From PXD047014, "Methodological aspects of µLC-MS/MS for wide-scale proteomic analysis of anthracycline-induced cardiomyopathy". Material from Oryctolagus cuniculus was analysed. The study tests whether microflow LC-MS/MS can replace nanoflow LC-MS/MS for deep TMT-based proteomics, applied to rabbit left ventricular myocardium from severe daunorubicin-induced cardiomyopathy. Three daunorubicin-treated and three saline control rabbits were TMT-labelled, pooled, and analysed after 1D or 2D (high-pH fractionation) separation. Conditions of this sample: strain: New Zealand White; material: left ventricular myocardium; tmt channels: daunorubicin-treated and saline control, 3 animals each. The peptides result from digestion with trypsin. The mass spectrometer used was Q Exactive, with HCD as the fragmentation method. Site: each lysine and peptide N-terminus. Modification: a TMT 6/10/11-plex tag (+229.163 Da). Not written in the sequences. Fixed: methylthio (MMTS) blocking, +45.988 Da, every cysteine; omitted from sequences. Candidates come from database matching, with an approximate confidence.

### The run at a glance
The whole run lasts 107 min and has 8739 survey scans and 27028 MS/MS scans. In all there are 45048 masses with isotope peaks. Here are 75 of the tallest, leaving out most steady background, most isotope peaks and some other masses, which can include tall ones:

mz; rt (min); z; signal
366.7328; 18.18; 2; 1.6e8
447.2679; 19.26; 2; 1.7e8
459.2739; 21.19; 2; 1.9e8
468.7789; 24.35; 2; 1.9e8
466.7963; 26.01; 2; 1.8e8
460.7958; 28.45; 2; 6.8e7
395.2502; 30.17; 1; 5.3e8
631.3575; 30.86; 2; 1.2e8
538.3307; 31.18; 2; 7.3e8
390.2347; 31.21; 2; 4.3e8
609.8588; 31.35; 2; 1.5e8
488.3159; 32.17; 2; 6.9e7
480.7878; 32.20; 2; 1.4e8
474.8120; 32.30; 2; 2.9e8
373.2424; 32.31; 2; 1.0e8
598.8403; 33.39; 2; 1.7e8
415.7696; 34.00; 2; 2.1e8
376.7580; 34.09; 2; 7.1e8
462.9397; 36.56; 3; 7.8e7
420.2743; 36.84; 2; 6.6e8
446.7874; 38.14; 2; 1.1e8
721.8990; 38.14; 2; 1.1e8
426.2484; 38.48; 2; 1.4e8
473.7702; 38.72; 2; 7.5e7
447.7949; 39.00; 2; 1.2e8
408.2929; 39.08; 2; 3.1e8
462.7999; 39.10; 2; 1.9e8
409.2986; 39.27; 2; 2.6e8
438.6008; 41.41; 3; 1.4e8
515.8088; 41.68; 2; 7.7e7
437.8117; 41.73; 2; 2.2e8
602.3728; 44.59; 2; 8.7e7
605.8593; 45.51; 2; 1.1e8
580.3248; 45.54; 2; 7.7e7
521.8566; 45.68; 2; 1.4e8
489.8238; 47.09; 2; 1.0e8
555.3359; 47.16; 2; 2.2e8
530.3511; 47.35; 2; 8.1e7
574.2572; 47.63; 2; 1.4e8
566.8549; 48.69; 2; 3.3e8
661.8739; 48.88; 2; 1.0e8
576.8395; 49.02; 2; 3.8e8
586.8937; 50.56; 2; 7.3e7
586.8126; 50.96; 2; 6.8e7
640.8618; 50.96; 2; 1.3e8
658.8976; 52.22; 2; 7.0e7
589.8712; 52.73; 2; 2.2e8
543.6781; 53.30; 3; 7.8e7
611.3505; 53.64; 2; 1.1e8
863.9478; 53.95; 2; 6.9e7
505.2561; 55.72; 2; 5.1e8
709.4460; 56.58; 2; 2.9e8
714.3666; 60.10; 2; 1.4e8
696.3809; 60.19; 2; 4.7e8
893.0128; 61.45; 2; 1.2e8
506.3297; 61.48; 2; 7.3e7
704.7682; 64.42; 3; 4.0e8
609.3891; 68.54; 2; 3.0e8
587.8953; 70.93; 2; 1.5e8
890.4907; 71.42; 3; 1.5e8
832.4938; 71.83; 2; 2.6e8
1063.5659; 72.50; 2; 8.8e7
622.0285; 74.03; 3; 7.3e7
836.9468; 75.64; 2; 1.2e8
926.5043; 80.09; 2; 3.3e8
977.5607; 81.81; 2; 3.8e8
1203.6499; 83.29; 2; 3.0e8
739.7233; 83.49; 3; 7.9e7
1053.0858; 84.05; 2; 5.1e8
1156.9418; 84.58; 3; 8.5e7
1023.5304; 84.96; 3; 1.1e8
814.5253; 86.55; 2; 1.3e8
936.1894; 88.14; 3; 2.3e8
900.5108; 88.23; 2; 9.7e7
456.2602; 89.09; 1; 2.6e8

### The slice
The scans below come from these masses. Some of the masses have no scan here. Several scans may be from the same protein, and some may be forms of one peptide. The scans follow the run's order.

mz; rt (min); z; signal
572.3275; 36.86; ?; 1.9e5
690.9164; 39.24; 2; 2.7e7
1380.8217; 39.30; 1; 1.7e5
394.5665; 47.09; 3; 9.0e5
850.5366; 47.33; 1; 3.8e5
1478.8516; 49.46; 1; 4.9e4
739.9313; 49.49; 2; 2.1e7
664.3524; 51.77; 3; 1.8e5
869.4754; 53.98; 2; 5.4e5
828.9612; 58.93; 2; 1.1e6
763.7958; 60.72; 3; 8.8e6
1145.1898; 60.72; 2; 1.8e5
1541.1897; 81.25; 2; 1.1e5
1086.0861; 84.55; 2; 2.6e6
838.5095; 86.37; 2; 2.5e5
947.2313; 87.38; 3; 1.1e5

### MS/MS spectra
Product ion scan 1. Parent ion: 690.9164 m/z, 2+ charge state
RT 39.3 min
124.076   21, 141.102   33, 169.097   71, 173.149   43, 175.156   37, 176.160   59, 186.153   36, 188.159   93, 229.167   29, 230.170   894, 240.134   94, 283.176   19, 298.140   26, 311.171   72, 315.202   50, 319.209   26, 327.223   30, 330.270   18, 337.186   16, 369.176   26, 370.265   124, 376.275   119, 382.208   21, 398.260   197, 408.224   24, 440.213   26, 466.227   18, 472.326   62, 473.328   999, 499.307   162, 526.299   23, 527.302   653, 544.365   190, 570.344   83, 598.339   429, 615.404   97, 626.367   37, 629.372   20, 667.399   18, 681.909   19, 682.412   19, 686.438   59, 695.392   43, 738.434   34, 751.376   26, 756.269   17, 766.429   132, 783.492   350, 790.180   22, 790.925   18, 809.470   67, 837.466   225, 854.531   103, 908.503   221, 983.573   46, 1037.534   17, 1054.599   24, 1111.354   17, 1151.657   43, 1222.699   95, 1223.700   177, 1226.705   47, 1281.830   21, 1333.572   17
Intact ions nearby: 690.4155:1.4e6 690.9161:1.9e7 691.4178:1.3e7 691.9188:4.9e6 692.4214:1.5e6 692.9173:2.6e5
Possible identities:
  PAEAPAAAPK (99%)
Peaks accounted for:
141.102,int AP-CO
169.097,int AP
230.170,cleaved tag
240.134,int APA
298.140,int EAP
311.171,int APAA
327.223,b1
369.176,int AEAP
370.265,a2
376.275,y1
398.260,b2
408.224,int PAAAP
473.328,y2
499.307,a3
527.302,b3
544.365,y3
570.344,a4
598.339,b4
615.404,y4
667.399,a5
681.909,prec-H2O²⁺
682.412,prec-H2O²⁺+i
686.438,y5
695.392,b5
738.434,a6
766.429,b6
783.492,y6
809.470,a7
837.466,b7
854.531,y7
908.503,b8
983.573,y8
1054.599,y9

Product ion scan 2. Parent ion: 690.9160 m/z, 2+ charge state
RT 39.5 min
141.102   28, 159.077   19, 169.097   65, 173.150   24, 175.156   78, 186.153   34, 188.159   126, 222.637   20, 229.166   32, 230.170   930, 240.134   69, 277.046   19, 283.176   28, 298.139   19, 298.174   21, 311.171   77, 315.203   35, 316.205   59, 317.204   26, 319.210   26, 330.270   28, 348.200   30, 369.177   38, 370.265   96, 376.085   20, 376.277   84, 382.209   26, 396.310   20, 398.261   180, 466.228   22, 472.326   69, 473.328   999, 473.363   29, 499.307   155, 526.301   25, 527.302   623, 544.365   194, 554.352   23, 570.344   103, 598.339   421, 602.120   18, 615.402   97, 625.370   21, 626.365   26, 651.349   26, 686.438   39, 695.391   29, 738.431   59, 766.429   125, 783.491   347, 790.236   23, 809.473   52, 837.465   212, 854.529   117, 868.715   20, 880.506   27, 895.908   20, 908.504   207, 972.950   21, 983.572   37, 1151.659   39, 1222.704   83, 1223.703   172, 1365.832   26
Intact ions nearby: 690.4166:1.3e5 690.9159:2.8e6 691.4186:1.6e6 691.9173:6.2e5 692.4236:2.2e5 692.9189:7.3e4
Same precursor as scan 1 and at about the same time. The peaks in common include that scan's y1, y2, y3, y4, y5, y6, y7 and y8.
Possible identities:
  PAEAPAAAPK (99%)
Peaks accounted for:
141.102,int AP-CO
169.097,int AP
230.170,cleaved tag
240.134,int APA
298.139,int EAP
311.171,int APAA
369.177,int AEAP
370.265,a2
376.277,y1
398.261,b2
473.328,y2
499.307,a3
527.302,b3
544.365,y3
570.344,a4
598.339,b4
615.402,y4
686.438,y5
695.391,b5
738.431,a6
766.429,b6
783.491,y6
809.473,a7
837.465,b7
854.529,y7
880.506,a8
908.504,b8
983.572,y8

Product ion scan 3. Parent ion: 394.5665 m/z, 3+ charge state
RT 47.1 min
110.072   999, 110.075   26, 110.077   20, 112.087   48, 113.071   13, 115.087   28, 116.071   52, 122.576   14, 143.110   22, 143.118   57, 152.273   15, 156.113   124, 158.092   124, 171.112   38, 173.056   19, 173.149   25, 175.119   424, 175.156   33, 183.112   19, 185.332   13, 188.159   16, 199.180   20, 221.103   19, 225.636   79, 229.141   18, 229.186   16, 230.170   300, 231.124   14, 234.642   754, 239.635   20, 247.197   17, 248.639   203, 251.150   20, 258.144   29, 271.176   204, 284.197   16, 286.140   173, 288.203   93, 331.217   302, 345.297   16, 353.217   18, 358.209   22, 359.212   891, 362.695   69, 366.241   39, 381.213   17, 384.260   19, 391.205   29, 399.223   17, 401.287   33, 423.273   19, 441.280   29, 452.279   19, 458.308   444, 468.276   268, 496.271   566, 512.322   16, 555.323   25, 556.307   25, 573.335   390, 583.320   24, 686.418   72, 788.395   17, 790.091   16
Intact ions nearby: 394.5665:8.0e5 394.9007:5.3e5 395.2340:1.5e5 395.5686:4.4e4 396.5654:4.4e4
Possible identities:
  EHLDGLLR (99%)
Peaks accounted for:
110.072,immonium H
112.087,immonium R-NH3
143.118,int GL-CO
158.092,y1-NH3
171.112,int GL
173.056,int DG
175.119,y1
230.170,cleaved tag
239.635,b2-H2O²⁺
248.639,b2²⁺
251.150,int HL
271.176,y2-NH3
284.197,int GLL
286.140,int LDG
288.203,y2
331.217,a1
359.212,b1
362.695,b4²⁺
384.260,y3-NH3
391.205,b5²⁺
399.223,int LDGL
401.287,y3
441.280,y4-NH3
458.308,y4
468.276,a2
496.271,b2
555.323,y5-H2O
556.307,y5-NH3
573.335,y5
686.418,y6

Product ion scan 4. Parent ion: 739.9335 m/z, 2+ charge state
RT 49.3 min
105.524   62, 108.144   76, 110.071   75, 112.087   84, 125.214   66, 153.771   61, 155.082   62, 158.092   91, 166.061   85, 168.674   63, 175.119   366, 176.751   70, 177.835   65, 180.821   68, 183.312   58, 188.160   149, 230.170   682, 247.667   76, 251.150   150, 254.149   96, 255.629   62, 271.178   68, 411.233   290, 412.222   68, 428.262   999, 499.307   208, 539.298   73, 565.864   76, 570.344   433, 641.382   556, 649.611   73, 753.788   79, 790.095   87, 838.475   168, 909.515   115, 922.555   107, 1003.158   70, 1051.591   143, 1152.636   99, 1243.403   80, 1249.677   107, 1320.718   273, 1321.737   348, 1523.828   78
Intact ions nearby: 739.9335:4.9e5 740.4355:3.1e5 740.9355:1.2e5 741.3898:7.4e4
Possible identities:
  PTAAAPLAEPGVR (99%)
Peaks accounted for:
112.087,immonium R-NH3
155.082,int PG
158.092,y1-NH3
175.119,y1
230.170,cleaved tag
254.149,int PGV
411.233,y4-NH3
428.262,y4
499.307,b3
539.298,y5-H2O
570.344,b4
641.382,b5
838.475,y8
909.515,y9
922.555,b8
1051.591,b9
1152.636,y12

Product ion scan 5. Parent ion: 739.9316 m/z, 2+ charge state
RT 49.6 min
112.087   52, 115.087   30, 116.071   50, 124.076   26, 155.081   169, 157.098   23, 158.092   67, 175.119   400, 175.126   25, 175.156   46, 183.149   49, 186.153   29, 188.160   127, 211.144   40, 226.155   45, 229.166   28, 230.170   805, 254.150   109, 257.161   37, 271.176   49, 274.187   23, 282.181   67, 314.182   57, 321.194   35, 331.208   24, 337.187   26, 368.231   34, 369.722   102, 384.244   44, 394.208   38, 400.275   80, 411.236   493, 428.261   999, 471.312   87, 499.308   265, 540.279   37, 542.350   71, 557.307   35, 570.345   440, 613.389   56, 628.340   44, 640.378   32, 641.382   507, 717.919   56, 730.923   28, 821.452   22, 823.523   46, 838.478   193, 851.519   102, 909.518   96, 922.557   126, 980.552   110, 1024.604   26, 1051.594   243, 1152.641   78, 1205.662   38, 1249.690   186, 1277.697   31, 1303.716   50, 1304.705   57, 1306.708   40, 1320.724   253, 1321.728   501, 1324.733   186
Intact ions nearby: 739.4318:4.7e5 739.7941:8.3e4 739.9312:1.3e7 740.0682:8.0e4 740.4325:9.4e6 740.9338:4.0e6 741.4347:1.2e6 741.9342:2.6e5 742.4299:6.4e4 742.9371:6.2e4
Same precursor as scan 4 and at about the same time. The peaks in common include that scan's b5, b8, b9, y1, y4, y8, y9 and y12.
Possible identities:
  PTAAAPLAEPGVR (99%)
Peaks accounted for:
112.087,immonium R-NH3
155.081,int PG
157.098,int GV
158.092,y1-NH3
175.119,y1
183.149,int PL-CO
211.144,int PL
230.170,cleaved tag
254.150,int PGV
257.161,y2-NH3
274.187,y2
282.181,int APL
314.182,y3-NH3
331.208,y3
400.275,a2
411.236,y4-NH3
428.261,y4
471.312,a3
499.308,b3
540.279,y5-NH3
542.350,a4
557.307,y5
570.345,b4
613.389,a5
628.340,y6
641.382,b5
730.923,prec-H2O²⁺
821.452,y8-NH3
823.523,a7
838.478,y8
851.519,b7
909.518,y9
922.557,b8
980.552,y10
1051.594,b9
1152.641,y12
1205.662,b11

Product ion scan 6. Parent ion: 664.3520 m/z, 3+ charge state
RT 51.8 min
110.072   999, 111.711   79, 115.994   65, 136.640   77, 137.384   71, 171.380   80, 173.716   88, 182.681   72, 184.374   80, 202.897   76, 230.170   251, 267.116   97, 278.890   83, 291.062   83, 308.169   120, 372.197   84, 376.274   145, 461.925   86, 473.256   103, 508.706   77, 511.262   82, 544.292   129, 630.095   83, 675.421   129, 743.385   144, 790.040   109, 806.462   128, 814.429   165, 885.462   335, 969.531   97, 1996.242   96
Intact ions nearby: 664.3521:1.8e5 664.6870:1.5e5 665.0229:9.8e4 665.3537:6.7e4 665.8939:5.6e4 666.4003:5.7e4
Possible identities:
  GADAAQAAHYMAVEK (99%)
Peaks accounted for:
110.072,immonium H
230.170,cleaved tag
376.274,y1
473.256,b3
544.292,b4
675.421,y4
743.385,b6
806.462,y5
814.429,b7
885.462,b8
969.531,y6

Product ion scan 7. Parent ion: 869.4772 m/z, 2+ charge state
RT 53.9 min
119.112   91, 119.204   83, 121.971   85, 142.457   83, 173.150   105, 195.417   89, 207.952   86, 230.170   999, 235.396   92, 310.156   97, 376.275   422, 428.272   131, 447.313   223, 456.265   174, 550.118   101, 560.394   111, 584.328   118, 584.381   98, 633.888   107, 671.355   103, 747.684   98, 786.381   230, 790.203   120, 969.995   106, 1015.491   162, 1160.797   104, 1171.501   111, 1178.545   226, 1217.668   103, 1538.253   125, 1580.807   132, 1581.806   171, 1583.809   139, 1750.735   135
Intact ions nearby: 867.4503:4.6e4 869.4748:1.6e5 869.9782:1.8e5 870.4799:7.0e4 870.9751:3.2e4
Possible identities:
  PEGASDASAYLAK (99%)
Peaks accounted for:
230.170,cleaved tag
376.275,y1
428.272,a2
447.313,y2
456.265,b2
560.394,y3
584.328,b4
671.355,b5
786.381,b6
1015.491,b9
1178.545,b10

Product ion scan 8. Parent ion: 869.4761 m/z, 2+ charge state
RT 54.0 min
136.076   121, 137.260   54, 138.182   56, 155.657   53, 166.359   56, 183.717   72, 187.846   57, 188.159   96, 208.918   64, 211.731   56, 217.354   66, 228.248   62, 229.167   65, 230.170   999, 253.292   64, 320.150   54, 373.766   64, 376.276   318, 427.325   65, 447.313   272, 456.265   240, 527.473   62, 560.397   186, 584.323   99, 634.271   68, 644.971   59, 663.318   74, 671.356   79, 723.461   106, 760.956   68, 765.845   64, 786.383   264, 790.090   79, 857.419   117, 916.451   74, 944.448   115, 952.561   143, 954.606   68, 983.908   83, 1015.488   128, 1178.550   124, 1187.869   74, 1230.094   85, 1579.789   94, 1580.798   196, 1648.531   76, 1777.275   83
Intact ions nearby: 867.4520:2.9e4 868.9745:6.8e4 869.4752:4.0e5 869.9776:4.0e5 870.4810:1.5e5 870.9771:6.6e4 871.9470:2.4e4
The same precursor as scan 7 and at about the same time. The peaks in common include that scan's b4, b5, b6, b9, b10, y1, y2 and y3.
Possible identities:
  PEGASDASAYLAK (99%)
Peaks accounted for:
136.076,immonium Y
230.170,cleaved tag
376.276,y1
447.313,y2
456.265,b2
560.397,y3
584.323,b4
671.356,b5
723.461,y4
786.383,b6
857.419,b7
916.451,a8
944.448,b8
952.561,y7
1015.488,b9
1178.550,b10

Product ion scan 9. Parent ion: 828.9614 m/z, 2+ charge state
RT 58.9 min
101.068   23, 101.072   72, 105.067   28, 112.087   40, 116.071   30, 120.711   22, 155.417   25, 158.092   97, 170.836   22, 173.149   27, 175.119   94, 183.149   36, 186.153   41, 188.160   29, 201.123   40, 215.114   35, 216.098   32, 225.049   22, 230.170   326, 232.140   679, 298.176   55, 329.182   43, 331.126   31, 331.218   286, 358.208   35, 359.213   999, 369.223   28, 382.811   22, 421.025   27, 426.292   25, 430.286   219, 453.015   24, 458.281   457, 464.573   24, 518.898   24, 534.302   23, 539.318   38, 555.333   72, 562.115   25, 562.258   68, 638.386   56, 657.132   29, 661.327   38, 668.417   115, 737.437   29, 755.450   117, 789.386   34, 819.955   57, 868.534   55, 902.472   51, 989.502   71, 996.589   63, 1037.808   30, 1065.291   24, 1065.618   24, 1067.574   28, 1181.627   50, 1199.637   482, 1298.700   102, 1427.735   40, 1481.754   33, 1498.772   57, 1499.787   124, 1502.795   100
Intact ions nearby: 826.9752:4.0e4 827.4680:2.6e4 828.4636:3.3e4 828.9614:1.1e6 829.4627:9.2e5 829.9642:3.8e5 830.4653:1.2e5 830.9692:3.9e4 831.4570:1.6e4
Possible identities:
  EVPISLQVSQDGR (99%)
Peaks accounted for:
101.072,immonium Q
112.087,immonium R-NH3
158.092,y1-NH3
175.119,y1
201.123,int IS
215.114,y2-NH3
216.098,int SQ
230.170,cleaved tag
232.140,y2
298.176,int PIS
329.182,int SLQ
331.126,int SQD
331.218,a1
359.213,b1
430.286,a2
458.281,b2
539.318,int PISLQ
555.333,b3
562.258,y5
638.386,int PISLQV
661.327,y6
668.417,b4
737.437,b5-H2O
755.450,b5
789.386,y7
819.955,prec-H2O²⁺
868.534,b6
902.472,y8
989.502,y9
996.589,b7
1181.627,y11-H2O
1199.637,y11
1298.700,y12

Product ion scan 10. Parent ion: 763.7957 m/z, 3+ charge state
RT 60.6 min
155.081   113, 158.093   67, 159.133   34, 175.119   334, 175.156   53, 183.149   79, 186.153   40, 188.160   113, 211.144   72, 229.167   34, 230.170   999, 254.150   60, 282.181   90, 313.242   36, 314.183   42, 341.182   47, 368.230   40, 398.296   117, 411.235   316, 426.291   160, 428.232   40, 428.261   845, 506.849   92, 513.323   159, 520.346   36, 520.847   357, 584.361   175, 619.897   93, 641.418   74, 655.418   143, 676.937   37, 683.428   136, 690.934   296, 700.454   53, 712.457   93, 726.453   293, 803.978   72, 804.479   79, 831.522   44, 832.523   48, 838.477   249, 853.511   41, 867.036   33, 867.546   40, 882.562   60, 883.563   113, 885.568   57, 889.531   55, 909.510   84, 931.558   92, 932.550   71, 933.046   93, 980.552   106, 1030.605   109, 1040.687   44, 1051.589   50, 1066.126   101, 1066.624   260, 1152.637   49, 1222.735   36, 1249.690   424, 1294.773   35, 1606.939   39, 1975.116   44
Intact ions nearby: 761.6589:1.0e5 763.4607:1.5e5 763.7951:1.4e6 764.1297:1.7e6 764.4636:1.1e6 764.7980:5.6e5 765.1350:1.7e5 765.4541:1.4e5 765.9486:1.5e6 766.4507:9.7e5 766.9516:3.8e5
Compared with scan 4, this peptide measures about 810.51 Da heavier. Shared peaks include scan 4's y1, y4, y8, y9 and y12.
Possible identities:
  PVSAVKPTAAAPLAEPGVR (99%)
Peaks accounted for:
155.081,int PG
158.093,y1-NH3
175.119,y1
183.149,int PL-CO
211.144,int PL
230.170,cleaved tag
254.150,int PGV
282.181,int APL
314.183,y3-NH3
341.182,int PTAA
398.296,a2
411.235,y4-NH3
426.291,b2
428.261,y4
513.323,b3
520.847,b6²⁺
584.361,b4
619.897,b8²⁺
655.418,b9²⁺
683.428,b5
690.934,b10²⁺
726.453,b11²⁺
803.978,y14²⁺
804.479,y14²⁺+i
831.522,b13²⁺
838.477,y8
853.511,y15²⁺
867.036,b14²⁺
909.510,y9
931.558,b15²⁺
932.550,y17²⁺
933.046,y17²⁺+i
980.552,y10
1040.687,b6
1051.589,y11
1152.637,y12
1249.690,y13
1606.939,y14

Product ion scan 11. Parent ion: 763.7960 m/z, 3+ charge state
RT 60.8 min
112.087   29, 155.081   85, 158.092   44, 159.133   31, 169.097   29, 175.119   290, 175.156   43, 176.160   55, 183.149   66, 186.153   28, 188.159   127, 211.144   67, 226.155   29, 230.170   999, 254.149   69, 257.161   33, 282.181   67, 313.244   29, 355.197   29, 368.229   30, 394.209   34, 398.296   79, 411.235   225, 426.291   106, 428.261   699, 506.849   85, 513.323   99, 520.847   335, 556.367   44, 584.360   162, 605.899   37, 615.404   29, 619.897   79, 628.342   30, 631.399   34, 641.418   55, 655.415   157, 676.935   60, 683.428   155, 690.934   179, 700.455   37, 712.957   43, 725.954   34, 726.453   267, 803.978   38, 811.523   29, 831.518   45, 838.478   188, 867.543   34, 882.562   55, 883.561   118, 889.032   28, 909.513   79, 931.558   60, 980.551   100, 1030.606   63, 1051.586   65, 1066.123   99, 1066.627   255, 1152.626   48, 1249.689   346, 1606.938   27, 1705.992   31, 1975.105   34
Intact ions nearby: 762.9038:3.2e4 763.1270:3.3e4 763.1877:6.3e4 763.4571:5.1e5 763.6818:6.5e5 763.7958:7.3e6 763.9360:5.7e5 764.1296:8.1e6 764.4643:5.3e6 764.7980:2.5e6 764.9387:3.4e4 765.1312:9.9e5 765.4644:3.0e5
Same precursor as scan 10 and at about the same time. Shared peaks include scan 10's y8, y9, y10, y11, y12, y13, y14 and y14²⁺.
Possible identities:
  PVSAVKPTAAAPLAEPGVR (99%)
Peaks accounted for:
112.087,immonium R-NH3
155.081,int PG
158.092,y1-NH3
169.097,int AP
175.119,y1
183.149,int PL-CO
211.144,int PL
230.170,cleaved tag
254.149,int PGV
257.161,y2-NH3
282.181,int APL
398.296,a2
411.235,y4-NH3
426.291,b2
428.261,y4
513.323,b3
520.847,b6²⁺
556.367,a4
584.360,b4
615.404,int SAVK
619.897,b8²⁺
628.342,y6
655.415,b9²⁺
683.428,b5
690.934,b10²⁺
726.453,b11²⁺
803.978,y14²⁺
831.518,b13²⁺
838.478,y8
889.032,y16²⁺
909.513,y9
931.558,b15²⁺
980.551,y10
1051.586,y11
1152.626,y12
1249.689,y13
1606.938,y14

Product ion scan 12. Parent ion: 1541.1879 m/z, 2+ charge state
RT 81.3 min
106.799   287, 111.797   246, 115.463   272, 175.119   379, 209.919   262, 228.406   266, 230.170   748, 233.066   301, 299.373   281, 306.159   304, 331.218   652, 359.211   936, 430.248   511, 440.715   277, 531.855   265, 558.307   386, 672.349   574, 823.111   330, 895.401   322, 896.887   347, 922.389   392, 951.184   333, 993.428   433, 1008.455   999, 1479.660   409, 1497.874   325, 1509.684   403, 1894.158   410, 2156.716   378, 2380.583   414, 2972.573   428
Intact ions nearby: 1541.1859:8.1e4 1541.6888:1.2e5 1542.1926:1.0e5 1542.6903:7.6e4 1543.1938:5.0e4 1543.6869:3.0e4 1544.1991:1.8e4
Possible identities:
  EAQNTCAM(+15.99)LTTFNEIDMSNIQEMR (90%)
Peaks accounted for:
175.119,y1
230.170,cleaved tag
306.159,y2
331.218,a1
359.211,b1
430.248,b2
558.307,b3
672.349,b4
922.389,b6
993.428,b7
1008.455,y8
1479.660,y12

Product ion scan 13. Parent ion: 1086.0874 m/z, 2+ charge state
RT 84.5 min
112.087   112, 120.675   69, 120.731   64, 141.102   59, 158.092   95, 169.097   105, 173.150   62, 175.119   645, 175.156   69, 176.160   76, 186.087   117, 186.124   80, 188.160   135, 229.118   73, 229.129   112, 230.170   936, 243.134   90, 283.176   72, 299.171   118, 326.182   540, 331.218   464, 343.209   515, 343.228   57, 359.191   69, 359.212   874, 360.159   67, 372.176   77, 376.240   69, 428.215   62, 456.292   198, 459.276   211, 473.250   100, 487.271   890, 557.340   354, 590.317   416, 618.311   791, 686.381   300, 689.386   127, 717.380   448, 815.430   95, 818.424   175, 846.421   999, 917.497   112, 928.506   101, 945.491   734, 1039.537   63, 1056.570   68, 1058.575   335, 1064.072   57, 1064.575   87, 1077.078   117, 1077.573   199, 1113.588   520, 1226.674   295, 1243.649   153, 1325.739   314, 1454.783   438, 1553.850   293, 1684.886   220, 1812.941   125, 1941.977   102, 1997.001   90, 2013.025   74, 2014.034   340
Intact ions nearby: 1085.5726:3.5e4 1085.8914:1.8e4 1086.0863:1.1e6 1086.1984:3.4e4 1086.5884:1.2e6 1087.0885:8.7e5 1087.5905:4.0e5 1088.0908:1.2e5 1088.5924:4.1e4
Possible identities:
  EQMVEVIGQLEETLPAR (99%)
Peaks accounted for:
112.087,immonium R-NH3
141.102,int PA-CO
158.092,y1-NH3
169.097,int PA
175.119,y1
186.087,int GQ
229.118,int VE
229.129,y2-NH3
230.170,cleaved tag
243.134,int LE
299.171,int IGQ
326.182,y3-NH3
331.218,a1
343.209,y3
359.212,b1
360.159,int MVE
372.176,int LEE
428.215,int GQLE
456.292,y4
459.276,a2
487.271,b2
557.340,y5
590.317,a3
618.311,b3
686.381,y6
689.386,a4
717.380,b4
815.430,y7
818.424,a5
846.421,b5
917.497,a6
928.506,y8
945.491,b6
1039.537,y9-NH3
1056.570,y9
1058.575,b7
1077.078,prec-H2O²⁺
1077.573,prec-NH3²⁺
1113.588,y10
1226.674,y11
1243.649,b9
1325.739,y12
1454.783,y13
1553.850,y14
1684.886,y15
1812.941,y16

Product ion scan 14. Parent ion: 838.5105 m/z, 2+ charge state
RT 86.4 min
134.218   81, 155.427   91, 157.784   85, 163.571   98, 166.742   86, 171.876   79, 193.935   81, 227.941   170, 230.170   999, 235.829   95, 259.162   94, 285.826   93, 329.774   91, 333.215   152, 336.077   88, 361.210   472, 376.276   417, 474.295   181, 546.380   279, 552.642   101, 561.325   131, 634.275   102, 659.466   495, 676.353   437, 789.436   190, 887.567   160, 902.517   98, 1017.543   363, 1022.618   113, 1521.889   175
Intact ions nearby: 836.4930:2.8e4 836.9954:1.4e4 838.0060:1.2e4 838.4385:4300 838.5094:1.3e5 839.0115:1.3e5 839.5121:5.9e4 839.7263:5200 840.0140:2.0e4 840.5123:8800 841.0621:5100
Possible identities:
  MISDIIDLGLK (99%)
Peaks accounted for:
230.170,cleaved tag
333.215,a1
361.210,b1
376.276,y1
474.295,b2
546.380,y3
561.325,b3
659.466,y4
676.353,b4
789.436,b5
887.567,y6
902.517,b6
1017.543,b7

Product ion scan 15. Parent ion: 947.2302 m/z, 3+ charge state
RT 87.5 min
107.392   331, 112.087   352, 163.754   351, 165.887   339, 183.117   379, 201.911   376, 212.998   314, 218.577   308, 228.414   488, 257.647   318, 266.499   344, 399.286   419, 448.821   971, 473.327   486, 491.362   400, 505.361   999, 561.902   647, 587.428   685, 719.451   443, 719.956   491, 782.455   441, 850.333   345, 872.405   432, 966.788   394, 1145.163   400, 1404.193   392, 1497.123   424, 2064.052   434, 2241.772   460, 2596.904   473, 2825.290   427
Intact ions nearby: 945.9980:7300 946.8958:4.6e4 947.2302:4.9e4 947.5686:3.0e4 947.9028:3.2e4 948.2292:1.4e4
Possible identities: no reliable match

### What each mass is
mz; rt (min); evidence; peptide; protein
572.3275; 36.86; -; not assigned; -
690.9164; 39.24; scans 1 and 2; PAEAPAAAPK; DLST
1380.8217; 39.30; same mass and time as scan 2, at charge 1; PAEAPAAAPK; DLST
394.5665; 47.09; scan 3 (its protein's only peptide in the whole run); EHLDGLLR; NIBAN1 (rests on one peptide)
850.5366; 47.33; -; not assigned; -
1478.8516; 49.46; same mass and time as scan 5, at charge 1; PTAAAPLAEPGVR; DLST
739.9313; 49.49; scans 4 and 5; PTAAAPLAEPGVR; DLST
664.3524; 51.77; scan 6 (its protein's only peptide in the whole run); GADAAQAAHYMAVEK; KIAA1217 (G1TBU2) (rests on one peptide)
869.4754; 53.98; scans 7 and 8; PEGASDASAYLAK; Synemin (G1SJI4)
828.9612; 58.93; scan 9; EVPISLQVSQDGR; Synemin (G1SJI4)
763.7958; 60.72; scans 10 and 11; PVSAVKPTAAAPLAEPGVR; DLST
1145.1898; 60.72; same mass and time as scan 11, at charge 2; PVSAVKPTAAAPLAEPGVR; DLST
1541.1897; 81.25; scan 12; EAQNTCAM(+15.99)LTTFNEIDMSNIQEMR; DLST
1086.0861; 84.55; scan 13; EQMVEVIGQLEETLPAR; Synemin (G1SJI4)
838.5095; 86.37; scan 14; MISDIIDLGLK; Synemin (G1SJI4)
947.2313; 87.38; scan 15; not assigned; -

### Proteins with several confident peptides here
- Scans 1, 2, 4, 5, 10, 11 and 12: 4 peptides of Dihydrolipoyllysine-residue succinyltransferase component of 2-oxoglutarate dehydrogenase complex, mitochondrial (DLST, G1T9T5). These scans cover residues 232-241, 275-293 and 313-336 of its 526 residues.
- Scans 7, 8, 9, 13 and 14: 4 peptides of Synemin (G1SJI4). These scans cover residues 156-168, 268-280, 409-419 and 630-646 of its 912 residues.